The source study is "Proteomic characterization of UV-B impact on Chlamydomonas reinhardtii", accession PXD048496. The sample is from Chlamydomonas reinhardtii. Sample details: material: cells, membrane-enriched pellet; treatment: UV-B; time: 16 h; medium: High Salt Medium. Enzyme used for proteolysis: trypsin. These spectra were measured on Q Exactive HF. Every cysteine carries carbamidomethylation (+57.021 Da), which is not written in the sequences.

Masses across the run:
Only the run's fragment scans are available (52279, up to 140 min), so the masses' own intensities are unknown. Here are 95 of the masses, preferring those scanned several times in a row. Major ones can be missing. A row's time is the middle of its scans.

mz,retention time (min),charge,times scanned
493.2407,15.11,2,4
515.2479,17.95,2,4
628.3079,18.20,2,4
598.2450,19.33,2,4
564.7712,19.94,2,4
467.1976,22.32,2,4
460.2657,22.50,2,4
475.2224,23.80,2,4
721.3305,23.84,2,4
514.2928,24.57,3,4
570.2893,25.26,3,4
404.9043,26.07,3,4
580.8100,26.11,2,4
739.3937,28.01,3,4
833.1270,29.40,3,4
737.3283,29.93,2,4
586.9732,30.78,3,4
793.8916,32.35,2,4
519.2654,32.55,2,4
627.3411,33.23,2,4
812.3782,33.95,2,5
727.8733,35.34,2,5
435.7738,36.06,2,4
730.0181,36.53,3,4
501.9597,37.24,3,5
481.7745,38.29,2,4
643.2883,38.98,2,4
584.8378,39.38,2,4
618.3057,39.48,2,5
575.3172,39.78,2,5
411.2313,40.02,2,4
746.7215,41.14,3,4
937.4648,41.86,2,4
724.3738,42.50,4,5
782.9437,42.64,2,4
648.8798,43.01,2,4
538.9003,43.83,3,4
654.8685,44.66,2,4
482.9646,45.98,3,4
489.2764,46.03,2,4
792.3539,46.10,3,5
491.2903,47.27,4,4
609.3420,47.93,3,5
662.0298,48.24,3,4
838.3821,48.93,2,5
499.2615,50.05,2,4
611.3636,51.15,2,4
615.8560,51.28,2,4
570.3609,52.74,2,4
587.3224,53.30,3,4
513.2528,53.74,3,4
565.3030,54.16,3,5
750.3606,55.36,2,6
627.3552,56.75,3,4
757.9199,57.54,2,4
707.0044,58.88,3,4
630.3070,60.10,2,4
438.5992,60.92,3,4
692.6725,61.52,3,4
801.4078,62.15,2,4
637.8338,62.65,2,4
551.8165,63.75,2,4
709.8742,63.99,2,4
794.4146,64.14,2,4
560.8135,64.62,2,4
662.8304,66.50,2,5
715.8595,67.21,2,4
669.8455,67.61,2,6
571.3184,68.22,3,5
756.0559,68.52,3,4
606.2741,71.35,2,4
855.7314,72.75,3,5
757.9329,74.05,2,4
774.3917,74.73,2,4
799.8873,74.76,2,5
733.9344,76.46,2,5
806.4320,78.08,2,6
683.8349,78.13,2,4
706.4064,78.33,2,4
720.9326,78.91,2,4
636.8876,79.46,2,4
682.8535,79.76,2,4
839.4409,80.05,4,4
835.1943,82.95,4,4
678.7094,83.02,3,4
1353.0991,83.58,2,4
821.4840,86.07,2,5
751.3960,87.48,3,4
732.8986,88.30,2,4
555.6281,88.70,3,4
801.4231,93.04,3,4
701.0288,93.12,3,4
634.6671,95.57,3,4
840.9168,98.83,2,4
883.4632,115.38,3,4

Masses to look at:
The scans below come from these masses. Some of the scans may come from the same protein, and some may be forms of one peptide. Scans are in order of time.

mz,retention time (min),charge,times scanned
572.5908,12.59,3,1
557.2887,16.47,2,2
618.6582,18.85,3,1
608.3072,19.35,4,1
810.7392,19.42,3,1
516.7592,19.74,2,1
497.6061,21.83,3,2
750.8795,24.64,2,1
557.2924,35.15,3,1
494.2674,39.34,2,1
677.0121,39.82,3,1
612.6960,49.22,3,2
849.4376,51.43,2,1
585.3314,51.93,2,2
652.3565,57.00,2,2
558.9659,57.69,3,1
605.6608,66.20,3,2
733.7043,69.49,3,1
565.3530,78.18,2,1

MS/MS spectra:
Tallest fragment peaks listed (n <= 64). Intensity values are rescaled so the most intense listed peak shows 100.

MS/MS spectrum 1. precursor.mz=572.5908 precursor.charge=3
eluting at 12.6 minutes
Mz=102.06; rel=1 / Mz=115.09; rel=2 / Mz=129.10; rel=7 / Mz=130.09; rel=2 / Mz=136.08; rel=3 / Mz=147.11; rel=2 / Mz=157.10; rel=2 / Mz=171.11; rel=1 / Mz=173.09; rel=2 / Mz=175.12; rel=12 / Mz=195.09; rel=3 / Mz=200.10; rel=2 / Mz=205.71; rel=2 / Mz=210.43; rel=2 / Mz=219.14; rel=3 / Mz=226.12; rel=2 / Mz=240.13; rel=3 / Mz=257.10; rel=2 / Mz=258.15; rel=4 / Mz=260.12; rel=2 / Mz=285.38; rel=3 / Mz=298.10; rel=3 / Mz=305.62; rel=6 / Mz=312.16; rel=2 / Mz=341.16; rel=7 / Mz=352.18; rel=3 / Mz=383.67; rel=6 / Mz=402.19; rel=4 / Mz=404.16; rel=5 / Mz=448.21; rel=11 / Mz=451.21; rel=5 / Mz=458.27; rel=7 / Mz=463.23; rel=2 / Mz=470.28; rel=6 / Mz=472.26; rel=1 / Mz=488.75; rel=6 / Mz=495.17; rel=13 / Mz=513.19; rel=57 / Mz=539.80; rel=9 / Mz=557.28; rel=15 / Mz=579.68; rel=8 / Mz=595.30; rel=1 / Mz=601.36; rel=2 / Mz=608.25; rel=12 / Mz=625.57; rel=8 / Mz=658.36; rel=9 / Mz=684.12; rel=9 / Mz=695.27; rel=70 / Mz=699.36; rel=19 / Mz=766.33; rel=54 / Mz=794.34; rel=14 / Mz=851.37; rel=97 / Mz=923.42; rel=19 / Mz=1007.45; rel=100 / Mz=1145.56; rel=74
Fragment matches: 175.12 is y1 +R, 448.21 is y4 +SAD, 608.25 is y5 +C, 695.27 is y6 +S, 794.34 is y7 +V, 851.37 is y8 +G, 1007.45 is y10 +GV, 195.09 is b2 +HG, 513.19 is b5 +ASC, 257.10 is b5++, 305.62 is b6++ +P, 766.33 is b8 +VG, 383.67 is b8++, 495.17 is b5-H2O, 129.10 is internal VG-CO, 157.10 is internal VG, 404.16 is internal GVSC
Match: HGASCPVGVGVSCSADR
P(correct): 99%
Could also be: n/a
Source protein: fumarate hydratase (CHLRE_06g254400v5, A8HYA9)

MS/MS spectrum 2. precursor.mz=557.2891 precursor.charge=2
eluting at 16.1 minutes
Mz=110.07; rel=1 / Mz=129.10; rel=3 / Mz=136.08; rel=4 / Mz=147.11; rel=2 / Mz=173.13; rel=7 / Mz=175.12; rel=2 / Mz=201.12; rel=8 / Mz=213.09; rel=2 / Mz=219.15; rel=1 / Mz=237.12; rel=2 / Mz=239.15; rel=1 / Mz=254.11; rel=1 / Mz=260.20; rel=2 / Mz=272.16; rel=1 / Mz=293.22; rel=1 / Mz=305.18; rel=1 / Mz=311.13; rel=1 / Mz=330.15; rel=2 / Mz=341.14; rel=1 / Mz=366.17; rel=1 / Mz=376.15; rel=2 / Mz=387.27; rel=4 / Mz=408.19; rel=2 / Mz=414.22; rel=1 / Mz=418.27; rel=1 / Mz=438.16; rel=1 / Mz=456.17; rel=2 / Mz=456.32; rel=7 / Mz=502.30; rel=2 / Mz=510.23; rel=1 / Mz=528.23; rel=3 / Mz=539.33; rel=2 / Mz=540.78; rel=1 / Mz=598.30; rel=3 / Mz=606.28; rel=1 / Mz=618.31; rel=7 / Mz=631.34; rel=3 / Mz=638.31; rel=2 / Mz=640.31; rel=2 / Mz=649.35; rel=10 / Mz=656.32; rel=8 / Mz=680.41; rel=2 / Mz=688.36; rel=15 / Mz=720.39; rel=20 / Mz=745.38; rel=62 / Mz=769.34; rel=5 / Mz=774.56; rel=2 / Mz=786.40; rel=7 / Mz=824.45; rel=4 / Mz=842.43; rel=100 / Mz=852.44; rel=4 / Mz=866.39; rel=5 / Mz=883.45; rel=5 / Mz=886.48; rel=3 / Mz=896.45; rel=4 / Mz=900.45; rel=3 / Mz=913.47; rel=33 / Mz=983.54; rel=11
Fragment matches: 147.11 is y1 +K, 688.36 is y6, 745.38 is y7 +G, 842.43 is y8 +P, 913.47 is y9 +A, 129.10 is y1-H2O, 896.45 is y9-NH3
Match: TPAPGESVEPK with an M+2 precursor
P(correct): 95%
Could also be: n/a
Source protein: Saccharopine dehydrogenase NADP binding domain-containing protein (CHLRE_16g666050v5, A8JF72)

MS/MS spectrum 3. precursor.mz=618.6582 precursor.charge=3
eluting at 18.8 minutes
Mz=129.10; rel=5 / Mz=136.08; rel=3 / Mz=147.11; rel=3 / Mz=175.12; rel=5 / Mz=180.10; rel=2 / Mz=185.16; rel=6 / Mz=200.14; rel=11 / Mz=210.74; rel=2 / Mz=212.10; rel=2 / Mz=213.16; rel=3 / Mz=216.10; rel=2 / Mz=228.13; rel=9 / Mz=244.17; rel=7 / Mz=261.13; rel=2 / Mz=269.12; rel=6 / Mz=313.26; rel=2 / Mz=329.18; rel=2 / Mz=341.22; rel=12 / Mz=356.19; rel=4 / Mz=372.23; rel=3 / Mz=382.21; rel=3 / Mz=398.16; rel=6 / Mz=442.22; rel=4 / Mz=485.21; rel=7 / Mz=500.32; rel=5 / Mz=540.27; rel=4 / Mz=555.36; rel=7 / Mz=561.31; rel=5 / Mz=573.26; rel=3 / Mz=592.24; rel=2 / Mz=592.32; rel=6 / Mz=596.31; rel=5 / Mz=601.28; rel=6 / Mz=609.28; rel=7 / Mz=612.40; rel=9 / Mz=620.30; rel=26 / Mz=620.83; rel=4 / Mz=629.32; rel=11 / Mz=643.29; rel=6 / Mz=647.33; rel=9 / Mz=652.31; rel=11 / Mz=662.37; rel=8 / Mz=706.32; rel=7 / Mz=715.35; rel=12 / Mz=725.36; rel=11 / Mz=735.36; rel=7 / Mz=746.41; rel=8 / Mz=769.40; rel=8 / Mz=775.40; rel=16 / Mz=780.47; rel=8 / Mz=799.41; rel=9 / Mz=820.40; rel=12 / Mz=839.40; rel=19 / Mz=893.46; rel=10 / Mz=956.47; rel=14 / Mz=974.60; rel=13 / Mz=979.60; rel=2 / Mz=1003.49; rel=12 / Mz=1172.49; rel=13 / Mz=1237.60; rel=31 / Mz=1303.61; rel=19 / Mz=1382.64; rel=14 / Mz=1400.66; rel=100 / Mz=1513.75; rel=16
Fragment matches: 147.11 is y1 +K, 244.17 is y2 +P, 372.23 is y4 +GA, 500.32 is y5 +K, 1303.61 is y14, 652.31 is y14++, 1400.66 is y15 +P, 1513.75 is y16 +L, 228.13 is b2 +NL, 341.22 is b3 +I, 129.10 is y1-H2O, 1382.64 is y15-H2O, 200.14 is a2, 212.10 is internal PGG, 269.12 is internal PGGG
Match: NLILPGGGEGDTTEKGAPK
P(correct): 99%
Could also be: n/a
Source protein: SAM-dependent MTase RsmB/NOP-type domain-containing protein (CHLRE_03g179860v5, A0A2K3DXQ0)

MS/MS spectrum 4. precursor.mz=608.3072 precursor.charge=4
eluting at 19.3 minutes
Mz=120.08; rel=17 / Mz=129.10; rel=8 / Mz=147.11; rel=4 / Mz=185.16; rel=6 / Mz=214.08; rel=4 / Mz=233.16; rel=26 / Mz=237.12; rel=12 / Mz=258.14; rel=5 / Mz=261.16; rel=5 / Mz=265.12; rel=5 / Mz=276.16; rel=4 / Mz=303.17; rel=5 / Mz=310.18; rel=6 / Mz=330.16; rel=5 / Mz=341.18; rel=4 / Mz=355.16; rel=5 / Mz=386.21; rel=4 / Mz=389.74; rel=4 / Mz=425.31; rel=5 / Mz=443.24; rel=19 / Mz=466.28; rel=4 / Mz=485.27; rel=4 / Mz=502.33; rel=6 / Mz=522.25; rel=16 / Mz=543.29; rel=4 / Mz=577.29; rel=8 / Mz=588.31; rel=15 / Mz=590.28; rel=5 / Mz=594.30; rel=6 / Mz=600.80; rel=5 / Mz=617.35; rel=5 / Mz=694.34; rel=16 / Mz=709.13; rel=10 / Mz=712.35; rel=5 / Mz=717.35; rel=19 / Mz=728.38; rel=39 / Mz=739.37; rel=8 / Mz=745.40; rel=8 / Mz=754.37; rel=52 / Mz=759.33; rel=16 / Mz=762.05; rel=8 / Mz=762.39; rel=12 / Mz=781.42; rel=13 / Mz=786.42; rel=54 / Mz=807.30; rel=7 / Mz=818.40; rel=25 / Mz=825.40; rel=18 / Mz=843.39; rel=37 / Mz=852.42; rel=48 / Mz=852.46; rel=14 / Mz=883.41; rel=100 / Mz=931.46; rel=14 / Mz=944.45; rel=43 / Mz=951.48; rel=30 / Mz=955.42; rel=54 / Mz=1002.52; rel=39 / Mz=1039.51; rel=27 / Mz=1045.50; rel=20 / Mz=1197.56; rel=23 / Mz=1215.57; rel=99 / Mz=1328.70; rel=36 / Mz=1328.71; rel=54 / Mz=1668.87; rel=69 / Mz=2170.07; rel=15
Fragment matches: 147.11 is y1 +K, 276.16 is y2 +E, 502.33 is y4 +LI, 617.35 is y5 +D, 745.40 is y6 +Q, 1328.70 is y11, 786.42 is y13++ +KD, 1668.87 is y14 +P, 2170.07 is y18, 261.16 is b2 +FL, 843.39 is b14++, 762.05 is b19+++, 129.10 is y1-H2O, 258.14 is y2-H2O, 728.38 is y6-NH3, 543.29 is y9-NH3++, 233.16 is a2, 341.18 is internal PKD, 355.16 is internal EQP, 485.27 is internal KQDL, 120.08 is immonium F
Match: FLEDEQPKDPEQTKQDLIEK
P(correct): 90%
Could also be: n/a
Source protein: Uncharacterized protein (CHLRE_06g278195v5, A8J906)

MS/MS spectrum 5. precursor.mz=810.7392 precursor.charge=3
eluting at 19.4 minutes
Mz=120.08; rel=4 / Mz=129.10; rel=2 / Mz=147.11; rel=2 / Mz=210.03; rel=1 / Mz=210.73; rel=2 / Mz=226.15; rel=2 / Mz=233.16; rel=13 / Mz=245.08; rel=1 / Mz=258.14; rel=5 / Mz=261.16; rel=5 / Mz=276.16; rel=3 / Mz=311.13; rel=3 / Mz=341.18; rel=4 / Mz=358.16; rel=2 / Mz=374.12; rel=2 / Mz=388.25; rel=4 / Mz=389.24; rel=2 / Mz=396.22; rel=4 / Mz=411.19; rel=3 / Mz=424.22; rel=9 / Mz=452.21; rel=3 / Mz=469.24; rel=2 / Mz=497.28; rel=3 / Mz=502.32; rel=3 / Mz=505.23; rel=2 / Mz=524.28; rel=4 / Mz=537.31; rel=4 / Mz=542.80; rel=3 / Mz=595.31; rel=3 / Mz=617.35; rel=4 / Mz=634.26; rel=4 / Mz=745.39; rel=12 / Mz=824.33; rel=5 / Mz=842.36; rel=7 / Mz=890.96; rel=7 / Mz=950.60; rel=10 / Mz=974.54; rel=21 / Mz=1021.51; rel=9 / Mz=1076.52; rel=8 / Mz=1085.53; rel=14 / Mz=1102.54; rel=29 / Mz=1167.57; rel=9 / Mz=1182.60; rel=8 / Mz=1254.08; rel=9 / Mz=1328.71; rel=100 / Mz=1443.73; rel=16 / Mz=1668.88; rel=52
The same neutral mass as scan 4, at another charge and at about the same time. Recurring here: scan 4's b2, y1, y2, y4, y5, y11 and y14.
Fragment matches: 147.11 is y1 +K, 276.16 is y2 +E, 389.24 is y3 +I, 502.32 is y4 +L, 617.35 is y5 +D, 1328.71 is y11, 1443.73 is y12 +D, 1668.88 is y14 +PK, 1085.53 is y18++, 261.16 is b2 +FL, 505.23 is b4 +ED, 634.26 is b5 +E, 129.10 is y1-H2O, 258.14 is y2-H2O, 542.80 is y9-H2O++, 1076.52 is y18-H2O++, 842.36 is b7-NH3, 233.16 is a2, 226.15 is internal PK, 245.08 is internal ED, 341.18 is internal PKD, 374.12 is internal EDE, 469.24 is internal QPKD, 120.08 is immonium F
Match: FLEDEQPKDPEQTKQDLIEK
P(correct): 99%
Could also be: n/a
Source protein: Uncharacterized protein (CHLRE_06g278195v5, A8J906)

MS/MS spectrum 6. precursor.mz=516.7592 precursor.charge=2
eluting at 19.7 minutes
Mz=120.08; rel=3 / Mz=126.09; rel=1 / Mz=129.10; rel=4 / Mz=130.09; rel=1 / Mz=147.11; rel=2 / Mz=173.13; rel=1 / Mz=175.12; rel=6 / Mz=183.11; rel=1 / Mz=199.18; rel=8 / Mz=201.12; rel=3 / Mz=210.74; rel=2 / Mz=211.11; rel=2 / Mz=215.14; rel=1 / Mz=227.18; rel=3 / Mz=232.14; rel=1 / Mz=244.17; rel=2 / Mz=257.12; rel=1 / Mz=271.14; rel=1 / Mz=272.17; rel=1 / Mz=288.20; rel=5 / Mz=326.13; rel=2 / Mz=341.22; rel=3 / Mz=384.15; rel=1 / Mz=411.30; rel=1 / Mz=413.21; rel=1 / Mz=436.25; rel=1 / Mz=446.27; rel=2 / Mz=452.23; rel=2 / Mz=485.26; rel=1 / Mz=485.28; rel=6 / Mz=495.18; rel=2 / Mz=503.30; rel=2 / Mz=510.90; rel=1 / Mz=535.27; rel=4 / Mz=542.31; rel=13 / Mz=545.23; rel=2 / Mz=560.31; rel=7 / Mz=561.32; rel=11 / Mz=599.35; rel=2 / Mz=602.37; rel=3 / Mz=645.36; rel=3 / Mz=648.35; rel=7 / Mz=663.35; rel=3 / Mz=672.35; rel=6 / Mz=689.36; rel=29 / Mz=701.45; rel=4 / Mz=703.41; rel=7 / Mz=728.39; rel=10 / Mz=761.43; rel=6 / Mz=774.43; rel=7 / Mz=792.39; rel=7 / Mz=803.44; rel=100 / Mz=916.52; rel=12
Fragment matches: 175.12 is y1 +R, 232.14 is y2 +G, 485.28 is y5 +PGV, 542.31 is y6 +G, 689.36 is y7 +F, 452.23 is y9++ +VD, 672.35 is y7-NH3, 211.11 is b2-H2O, 326.13 is b3-H2O, 201.12 is a2, 120.08 is immonium F
Match: EVDFGPGVGR
P(correct): 95%
Could also be: n/a
Source protein: Saccharopine dehydrogenase NADP binding domain-containing protein (CHLRE_16g666050v5, A8JF72)

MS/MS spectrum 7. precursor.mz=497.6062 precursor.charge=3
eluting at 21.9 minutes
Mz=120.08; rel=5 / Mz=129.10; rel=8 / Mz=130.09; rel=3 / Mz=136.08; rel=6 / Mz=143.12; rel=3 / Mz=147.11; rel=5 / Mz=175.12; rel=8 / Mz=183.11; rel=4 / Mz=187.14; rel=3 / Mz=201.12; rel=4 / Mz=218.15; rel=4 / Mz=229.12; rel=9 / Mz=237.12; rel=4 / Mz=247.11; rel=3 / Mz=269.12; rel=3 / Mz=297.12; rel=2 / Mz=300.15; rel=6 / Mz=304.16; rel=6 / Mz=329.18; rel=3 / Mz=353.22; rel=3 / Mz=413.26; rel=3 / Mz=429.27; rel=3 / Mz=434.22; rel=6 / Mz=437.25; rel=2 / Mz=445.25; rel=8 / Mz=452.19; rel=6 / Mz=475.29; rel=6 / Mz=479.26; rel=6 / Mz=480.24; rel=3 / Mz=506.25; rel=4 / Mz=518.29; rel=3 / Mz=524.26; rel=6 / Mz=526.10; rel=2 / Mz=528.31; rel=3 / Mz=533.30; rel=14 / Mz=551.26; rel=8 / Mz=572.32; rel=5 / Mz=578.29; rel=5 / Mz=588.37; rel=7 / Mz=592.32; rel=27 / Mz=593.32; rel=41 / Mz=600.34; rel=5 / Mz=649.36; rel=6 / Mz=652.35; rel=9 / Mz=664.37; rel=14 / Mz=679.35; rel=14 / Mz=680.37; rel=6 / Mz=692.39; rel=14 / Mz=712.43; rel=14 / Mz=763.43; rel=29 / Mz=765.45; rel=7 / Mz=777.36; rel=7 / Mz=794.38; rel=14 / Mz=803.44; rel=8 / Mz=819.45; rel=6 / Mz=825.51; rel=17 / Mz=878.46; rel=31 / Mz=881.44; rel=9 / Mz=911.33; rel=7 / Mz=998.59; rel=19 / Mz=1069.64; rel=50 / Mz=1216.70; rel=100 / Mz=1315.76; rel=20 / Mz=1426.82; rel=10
Fragment matches: none
Match: no reliable match

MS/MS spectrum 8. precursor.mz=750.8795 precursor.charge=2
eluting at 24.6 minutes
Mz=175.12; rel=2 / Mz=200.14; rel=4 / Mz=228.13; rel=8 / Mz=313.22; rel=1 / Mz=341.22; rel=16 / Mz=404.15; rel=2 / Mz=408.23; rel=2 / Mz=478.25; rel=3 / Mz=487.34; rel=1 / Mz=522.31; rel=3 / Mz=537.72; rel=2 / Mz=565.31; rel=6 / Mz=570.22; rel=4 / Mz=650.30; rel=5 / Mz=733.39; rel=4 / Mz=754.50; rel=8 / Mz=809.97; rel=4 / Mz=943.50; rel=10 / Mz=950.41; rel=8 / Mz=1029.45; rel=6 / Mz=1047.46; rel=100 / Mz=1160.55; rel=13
Compared with scan 3, this peptide measures about 353.21 Da lighter. Recurring here: scan 3's b2 and b3. Moved by the same mass: that scan's y14 to 950.41 (y10 here), y15 to 1047.46 (y11 here), y16 to 1160.55 (y12 here).
Fragment matches: 478.25 is y4, 650.30 is y6 +GD, 950.41 is y10, 1047.46 is y11 +P, 1160.55 is y12 +L, 228.13 is b2 +NL, 341.22 is b3 +I, 1029.45 is y11-H2O, 200.14 is a2, 313.22 is a3
Match: NLILPGGGEGDTTEK
P(correct): 90%
Could also be: n/a
Source protein: SAM-dependent MTase RsmB/NOP-type domain-containing protein (CHLRE_03g179860v5, A0A2K3DXQ0)

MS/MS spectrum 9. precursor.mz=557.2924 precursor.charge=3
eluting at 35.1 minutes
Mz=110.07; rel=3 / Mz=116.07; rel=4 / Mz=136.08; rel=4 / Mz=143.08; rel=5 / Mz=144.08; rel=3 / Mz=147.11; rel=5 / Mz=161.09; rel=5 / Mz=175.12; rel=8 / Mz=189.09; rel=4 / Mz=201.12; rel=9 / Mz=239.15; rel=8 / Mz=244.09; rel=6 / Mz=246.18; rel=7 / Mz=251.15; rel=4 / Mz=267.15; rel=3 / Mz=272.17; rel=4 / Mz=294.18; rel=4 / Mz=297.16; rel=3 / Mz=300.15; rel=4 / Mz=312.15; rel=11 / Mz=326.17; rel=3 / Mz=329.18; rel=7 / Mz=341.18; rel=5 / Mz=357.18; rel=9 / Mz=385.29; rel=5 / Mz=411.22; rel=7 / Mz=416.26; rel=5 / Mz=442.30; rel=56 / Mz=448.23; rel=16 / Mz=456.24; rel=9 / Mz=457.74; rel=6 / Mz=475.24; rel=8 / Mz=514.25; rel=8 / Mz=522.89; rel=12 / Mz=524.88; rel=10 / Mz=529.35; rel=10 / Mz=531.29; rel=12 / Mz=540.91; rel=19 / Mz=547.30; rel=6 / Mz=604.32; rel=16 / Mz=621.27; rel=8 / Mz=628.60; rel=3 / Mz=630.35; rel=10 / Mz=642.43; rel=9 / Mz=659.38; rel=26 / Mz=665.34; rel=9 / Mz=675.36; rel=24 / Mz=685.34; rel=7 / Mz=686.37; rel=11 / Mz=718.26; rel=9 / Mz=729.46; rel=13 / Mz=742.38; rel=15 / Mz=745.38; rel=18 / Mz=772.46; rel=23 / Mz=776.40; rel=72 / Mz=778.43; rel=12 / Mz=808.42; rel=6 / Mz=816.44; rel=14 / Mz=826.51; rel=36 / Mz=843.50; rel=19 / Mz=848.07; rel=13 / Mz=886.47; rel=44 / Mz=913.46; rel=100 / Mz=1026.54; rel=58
Fragment matches: 175.12 is y1 +R, 547.30 is y4 +PFQ, 604.32 is y5 +G, 675.36 is y6 +A, 776.40 is y7 +T, 913.46 is y8 +H, 1026.54 is y9 +I, 189.09 is b2 +ST, 448.23 is y8-H2O++, 161.09 is a2, 244.09 is internal GAD, 300.15 is internal ADL, 357.18 is internal GADL, 110.07 is immonium H
Match: STGADLVIHTAGPFQR
P(correct): 99%
Could also be: n/a
Source protein: Saccharopine dehydrogenase NADP binding domain-containing protein (CHLRE_16g666050v5, A8JF72)

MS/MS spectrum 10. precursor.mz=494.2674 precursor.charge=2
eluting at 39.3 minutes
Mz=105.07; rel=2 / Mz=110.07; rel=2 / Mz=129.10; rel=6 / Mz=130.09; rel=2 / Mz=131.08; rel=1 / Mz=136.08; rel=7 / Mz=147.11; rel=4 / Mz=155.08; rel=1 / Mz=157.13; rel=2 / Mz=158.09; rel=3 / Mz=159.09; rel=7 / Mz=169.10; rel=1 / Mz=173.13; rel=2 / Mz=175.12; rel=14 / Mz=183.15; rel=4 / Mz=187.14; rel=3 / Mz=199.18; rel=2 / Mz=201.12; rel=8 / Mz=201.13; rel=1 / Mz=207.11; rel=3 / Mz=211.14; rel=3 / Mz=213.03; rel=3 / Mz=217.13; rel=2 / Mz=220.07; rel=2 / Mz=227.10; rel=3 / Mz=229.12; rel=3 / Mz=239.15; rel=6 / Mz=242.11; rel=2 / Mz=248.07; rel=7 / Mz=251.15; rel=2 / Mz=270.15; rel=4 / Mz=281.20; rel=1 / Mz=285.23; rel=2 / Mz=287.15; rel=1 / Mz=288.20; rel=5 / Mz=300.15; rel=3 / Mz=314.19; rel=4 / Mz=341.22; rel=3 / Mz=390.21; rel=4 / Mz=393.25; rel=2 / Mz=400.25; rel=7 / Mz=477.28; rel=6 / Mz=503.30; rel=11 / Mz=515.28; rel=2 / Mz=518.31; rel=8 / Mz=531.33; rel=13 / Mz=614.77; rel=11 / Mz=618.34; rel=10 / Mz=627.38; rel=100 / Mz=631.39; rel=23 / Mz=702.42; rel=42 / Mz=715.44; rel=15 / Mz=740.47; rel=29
Fragment matches: 175.12 is y1 +R, 288.20 is y2 +L, 627.38 is y5 +PEL, 314.19 is y5++, 740.47 is y6 +L, 248.07 is b2 +SC, 158.09 is y1-NH3, 220.07 is a2
Match: SCLPELLR
P(correct): 85%
Could also be: other [15%]
Source protein: Uncharacterized protein (CHLRE_12g540400v5, A8IYU6)

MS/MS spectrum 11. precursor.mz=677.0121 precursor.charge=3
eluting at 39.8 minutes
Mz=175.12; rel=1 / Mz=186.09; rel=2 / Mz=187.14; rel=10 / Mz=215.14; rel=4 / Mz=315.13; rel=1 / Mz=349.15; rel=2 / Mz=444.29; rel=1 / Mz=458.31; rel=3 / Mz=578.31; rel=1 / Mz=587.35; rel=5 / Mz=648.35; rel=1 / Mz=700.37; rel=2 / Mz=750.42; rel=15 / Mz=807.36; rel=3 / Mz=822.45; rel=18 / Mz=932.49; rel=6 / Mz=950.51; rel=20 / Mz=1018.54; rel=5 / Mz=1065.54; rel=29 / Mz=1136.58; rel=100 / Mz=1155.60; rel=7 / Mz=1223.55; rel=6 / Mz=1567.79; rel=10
Fragment matches: 648.35 is y6, 1018.54 is y9 +EQL, 1155.60 is y10 +H, 578.31 is y10++, 1567.79 is y14, 186.09 is b2 +GQ, 349.15 is b3 +Y
Match: GQYLPDVTHEQLSTDVVK
P(correct): 90%
Could also be: n/a
Source protein: fumarate hydratase (CHLRE_06g254400v5, A8HYA9)

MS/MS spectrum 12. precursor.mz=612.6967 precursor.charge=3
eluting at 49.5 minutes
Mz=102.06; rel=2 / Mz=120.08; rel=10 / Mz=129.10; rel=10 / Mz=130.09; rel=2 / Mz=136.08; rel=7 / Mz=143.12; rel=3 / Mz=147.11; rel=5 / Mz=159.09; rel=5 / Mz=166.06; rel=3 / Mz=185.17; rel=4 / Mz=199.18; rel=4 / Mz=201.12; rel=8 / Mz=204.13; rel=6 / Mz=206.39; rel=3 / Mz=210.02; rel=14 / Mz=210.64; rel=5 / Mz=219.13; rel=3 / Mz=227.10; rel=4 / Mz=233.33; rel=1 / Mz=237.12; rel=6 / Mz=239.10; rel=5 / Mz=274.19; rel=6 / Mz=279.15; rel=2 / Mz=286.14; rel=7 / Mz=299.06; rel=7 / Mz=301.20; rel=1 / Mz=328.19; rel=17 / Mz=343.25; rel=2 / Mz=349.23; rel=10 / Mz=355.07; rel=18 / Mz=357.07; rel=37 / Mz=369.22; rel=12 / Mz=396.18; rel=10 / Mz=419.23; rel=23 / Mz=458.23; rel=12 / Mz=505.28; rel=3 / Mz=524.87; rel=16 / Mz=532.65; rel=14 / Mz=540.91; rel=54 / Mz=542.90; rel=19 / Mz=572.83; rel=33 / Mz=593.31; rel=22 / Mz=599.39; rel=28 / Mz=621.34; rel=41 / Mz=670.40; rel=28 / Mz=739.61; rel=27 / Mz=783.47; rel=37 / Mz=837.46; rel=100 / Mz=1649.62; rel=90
Fragment matches: 837.46 is y8, 419.23 is y8++, 572.83 is y11++ +PPL, 102.06 is immonium E
Match: LPASLLPPPLPEGGKPPR
P(correct): 60%
Could also be: other [40%]
Source protein: SAM-dependent MTase RsmB/NOP-type domain-containing protein (CHLRE_03g179860v5, A0A2K3DXQ0), if the peptide is right

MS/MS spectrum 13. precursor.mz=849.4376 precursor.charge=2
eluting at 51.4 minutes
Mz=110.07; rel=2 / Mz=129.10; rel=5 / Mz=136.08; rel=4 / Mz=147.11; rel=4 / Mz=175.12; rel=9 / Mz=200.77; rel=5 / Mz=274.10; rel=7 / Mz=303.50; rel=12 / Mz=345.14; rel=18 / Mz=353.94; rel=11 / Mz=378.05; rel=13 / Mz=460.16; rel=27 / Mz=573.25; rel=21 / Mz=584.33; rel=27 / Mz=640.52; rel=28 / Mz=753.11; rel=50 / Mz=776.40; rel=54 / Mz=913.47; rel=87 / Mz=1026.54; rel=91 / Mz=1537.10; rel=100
Relative to scan 9, the neutral mass is about 28.01 Da heavier. The peaks in common include that scan's y1, y7, y8 and y9.
Fragment matches: 175.12 is y1 +R, 776.40 is y7, 913.47 is y8 +H, 1026.54 is y9 +I, 274.10 is b3 +[Formyl]-STG, 345.14 is b4 +A, 460.16 is b5 +D, 573.25 is b6 +L, 110.07 is immonium H
Match: [Formyl]-STGADLVIHTAGPFQR
P(correct): 85%
Could also be: other [15%]
Source protein: Saccharopine dehydrogenase NADP binding domain-containing protein (CHLRE_16g666050v5, A8JF72)

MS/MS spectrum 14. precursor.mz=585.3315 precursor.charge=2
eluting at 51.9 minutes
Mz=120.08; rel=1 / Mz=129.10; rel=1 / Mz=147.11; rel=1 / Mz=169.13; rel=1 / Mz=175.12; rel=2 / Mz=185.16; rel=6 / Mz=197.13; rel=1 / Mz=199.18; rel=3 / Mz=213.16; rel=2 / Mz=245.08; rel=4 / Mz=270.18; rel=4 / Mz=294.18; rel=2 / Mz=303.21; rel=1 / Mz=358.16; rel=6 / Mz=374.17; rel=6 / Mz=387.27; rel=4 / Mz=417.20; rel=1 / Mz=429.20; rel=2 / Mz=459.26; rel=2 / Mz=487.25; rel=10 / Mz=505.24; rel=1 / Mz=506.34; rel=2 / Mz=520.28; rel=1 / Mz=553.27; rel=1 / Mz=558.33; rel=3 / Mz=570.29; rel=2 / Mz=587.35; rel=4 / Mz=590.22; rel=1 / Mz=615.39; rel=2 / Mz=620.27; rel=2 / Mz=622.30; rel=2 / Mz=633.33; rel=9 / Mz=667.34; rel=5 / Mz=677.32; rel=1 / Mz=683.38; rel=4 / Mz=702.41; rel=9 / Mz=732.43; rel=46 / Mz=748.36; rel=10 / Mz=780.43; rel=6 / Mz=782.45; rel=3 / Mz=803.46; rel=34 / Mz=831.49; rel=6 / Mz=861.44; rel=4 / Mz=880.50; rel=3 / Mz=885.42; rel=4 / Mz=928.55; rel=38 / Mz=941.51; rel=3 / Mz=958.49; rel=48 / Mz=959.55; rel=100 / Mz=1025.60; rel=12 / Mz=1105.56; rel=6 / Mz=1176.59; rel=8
Fragment matches: 147.11 is y1 +K, 506.34 is y4 +FLV, 732.43 is y6 +PE, 831.49 is y7 +V, 928.55 is y8 +P, 1025.60 is y9 +P, 129.10 is y1-H2O, 294.18 is internal PPV, 374.17 is internal PEF, 487.25 is internal PEFL, 520.28 is internal PPVPE, 570.29 is internal PVPEF, 667.34 is internal PPVPEF, 683.38 is internal PVPEFL, 120.08 is immonium F
Match: SGPPVPEFLVK
P(correct): 99%
Could also be: n/a
Source protein: Reticulon-like protein (CHLRE_06g308950v5, A0A2K3DRI8)

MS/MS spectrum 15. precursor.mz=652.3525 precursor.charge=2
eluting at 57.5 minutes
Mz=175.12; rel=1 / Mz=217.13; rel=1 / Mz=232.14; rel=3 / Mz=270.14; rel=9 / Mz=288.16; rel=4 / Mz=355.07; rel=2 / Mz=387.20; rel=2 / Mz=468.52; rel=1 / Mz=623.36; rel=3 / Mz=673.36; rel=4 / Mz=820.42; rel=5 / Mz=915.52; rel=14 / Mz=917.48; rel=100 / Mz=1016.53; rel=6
Fragment matches: 175.12 is y1 +R, 232.14 is y2 +G, 673.36 is y7, 820.42 is y8 +F, 917.48 is y9 +P, 1016.53 is y10 +V, 288.16 is b3 +TSV, 270.14 is b3-H2O, 387.20 is internal PFAA
Match: TSVVPFAALADGR
P(correct): 99%
Could also be: n/a
Source protein: NnrU domain-containing protein (CHLRE_19g750247v5, A0A2K3CNC7)

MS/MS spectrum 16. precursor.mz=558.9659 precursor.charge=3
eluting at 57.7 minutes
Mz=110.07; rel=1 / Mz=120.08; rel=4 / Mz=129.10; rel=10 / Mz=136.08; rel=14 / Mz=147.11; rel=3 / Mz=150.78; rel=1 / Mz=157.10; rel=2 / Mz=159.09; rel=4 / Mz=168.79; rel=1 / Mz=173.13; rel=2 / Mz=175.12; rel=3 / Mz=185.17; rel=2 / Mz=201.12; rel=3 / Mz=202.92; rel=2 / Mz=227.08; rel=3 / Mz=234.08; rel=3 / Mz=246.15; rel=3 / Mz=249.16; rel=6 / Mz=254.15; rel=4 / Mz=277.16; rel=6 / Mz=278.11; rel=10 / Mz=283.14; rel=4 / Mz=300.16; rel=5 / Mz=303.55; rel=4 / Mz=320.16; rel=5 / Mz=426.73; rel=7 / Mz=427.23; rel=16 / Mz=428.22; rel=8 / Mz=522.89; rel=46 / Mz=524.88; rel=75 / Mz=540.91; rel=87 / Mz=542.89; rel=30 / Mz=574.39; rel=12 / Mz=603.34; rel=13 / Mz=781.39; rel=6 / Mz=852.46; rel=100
Fragment matches: 147.11 is y1 +K, 428.22 is y4 +SGH, 852.46 is y8, 426.73 is y8++, 157.10 is b2 +GV, 320.16 is b3 +Y, 129.10 is a2, 110.07 is immonium H, 136.08 is immonium Y
Match: GVYLYNLPEVVSGHK
P(correct): 90%
Could also be: n/a
Source protein: Saccharopine dehydrogenase NADP binding domain-containing protein (CHLRE_16g666050v5, A8JF72)

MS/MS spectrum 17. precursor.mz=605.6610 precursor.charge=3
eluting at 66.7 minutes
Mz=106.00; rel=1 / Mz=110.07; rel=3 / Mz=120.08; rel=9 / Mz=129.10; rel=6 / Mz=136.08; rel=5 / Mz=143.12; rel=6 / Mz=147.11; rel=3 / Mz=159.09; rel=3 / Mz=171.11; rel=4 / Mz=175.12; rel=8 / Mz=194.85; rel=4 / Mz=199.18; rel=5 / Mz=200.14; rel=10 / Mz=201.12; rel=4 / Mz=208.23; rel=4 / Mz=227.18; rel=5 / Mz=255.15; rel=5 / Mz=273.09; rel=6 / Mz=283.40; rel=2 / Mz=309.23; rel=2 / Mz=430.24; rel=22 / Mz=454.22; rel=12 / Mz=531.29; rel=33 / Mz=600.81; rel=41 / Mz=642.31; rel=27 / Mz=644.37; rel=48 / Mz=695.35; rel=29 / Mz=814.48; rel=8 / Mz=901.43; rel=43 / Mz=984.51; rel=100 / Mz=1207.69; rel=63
Fragment matches: none
Match: unknown

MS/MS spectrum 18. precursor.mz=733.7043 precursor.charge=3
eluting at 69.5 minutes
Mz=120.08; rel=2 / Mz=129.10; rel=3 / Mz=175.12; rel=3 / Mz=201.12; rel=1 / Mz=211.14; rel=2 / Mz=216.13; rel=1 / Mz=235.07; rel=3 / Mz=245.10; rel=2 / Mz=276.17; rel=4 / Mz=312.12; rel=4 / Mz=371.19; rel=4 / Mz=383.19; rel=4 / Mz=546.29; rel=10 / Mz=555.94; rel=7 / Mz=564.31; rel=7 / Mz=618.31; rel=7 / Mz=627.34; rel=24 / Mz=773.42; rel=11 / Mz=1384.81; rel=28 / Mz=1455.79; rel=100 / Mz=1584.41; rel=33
Fragment matches: 175.12 is y1 +R, 546.29 is y4 +PHH, 773.42 is y6 +VQ, 1455.79 is y12, 312.12 is b3 +[Gln->pyro-Glu]-QEA, 211.14 is internal PL, 235.07 is internal SM[Oxidation], 120.08 is immonium F
Match: [Gln->pyro-Glu]-QEAVSM[Oxidation]VPPLFLDVQPHHR
P(correct): 90%
Could also be: n/a
Source protein: SAM-dependent MTase RsmB/NOP-type domain-containing protein (CHLRE_03g179860v5, A0A2K3DXQ0)

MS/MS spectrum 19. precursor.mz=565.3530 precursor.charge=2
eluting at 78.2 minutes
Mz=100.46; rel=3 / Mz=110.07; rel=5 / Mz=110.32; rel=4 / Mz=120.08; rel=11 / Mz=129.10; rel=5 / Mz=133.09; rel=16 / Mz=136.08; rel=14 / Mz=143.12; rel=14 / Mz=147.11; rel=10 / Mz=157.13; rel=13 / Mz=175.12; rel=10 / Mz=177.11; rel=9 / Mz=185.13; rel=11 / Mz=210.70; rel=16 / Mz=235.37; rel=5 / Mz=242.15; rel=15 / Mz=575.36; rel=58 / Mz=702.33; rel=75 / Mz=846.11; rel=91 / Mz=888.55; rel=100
Fragment matches: 147.11 is y1 +K, 575.36 is y5, 888.55 is y8 +ISL, 185.13 is b2 +LA, 242.15 is b3 +G, 129.10 is y1-H2O, 157.13 is a2, 120.08 is immonium F
Match: LAGISLPLAFK
P(correct): 90%
Could also be: n/a
Source protein: Uncharacterized protein (CHLRE_13g604150v5, A0A2K3D1B2)

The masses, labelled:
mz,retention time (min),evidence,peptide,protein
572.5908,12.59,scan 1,HGASCPVGVGVSCSADR,fumarate hydratase (A8HYA9)
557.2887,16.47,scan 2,TPAPGESVEPK with an M+2 precursor,Saccharopine dehydrogenase NADP binding domain-containing protein (A8JF72)
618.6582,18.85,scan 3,NLILPGGGEGDTTEKGAPK,SAM-dependent MTase RsmB/NOP-type domain-containing protein (A0A2K3DXQ0)
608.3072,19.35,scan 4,FLEDEQPKDPEQTKQDLIEK,Uncharacterized protein (A8J906)
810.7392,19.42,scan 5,FLEDEQPKDPEQTKQDLIEK,Uncharacterized protein (A8J906)
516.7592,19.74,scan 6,EVDFGPGVGR,Saccharopine dehydrogenase NADP binding domain-containing protein (A8JF72)
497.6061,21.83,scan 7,unknown,-
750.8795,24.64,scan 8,NLILPGGGEGDTTEK,SAM-dependent MTase RsmB/NOP-type domain-containing protein (A0A2K3DXQ0)
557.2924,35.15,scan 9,STGADLVIHTAGPFQR,Saccharopine dehydrogenase NADP binding domain-containing protein (A8JF72)
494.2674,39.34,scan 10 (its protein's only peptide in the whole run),SCLPELLR,Uncharacterized protein (A8IYU6) (rests on one peptide)
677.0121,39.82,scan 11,GQYLPDVTHEQLSTDVVK,fumarate hydratase (A8HYA9)
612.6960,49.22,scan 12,LPASLLPPPLPEGGKPPR (uncertain),"SAM-dependent MTase RsmB/NOP-type domain-containing protein (A0A2K3DXQ0), if the peptide is right"
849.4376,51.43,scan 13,[Formyl]-STGADLVIHTAGPFQR,Saccharopine dehydrogenase NADP binding domain-containing protein (A8JF72)
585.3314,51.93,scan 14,SGPPVPEFLVK,Reticulon-like protein (A0A2K3DRI8)
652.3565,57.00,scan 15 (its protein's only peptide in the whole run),TSVVPFAALADGR,NnrU domain-containing protein (A0A2K3CNC7) (rests on one peptide)
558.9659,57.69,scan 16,GVYLYNLPEVVSGHK,Saccharopine dehydrogenase NADP binding domain-containing protein (A8JF72)
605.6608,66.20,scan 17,unknown,-
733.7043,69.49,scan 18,[Gln->pyro-Glu]-QEAVSM[Oxidation]VPPLFLDVQPHHR,SAM-dependent MTase RsmB/NOP-type domain-containing protein (A0A2K3DXQ0)
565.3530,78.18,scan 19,LAGISLPLAFK,Uncharacterized protein (A0A2K3D1B2)

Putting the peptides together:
- Scans 1 and 11: 2 peptides of fumarate hydratase (CHLRE_06g254400v5, A8HYA9). These scans cover residues 355-371 and 392-409 of its 589 residues.
- Scans 2, 6, 9, 13 and 16: 4 peptides of Saccharopine dehydrogenase NADP binding domain-containing protein (CHLRE_16g666050v5, A8JF72). These scans cover residues 113-128, 207-217, 266-275 and 277-291 of its 448 residues.
- Scans 3, 8 and 18: 3 peptides of SAM-dependent MTase RsmB/NOP-type domain-containing protein (CHLRE_03g179860v5, A0A2K3DXQ0). These scans cover residues 162-180 and 771-789 of its 918 residues. Scan 12 may belong here too.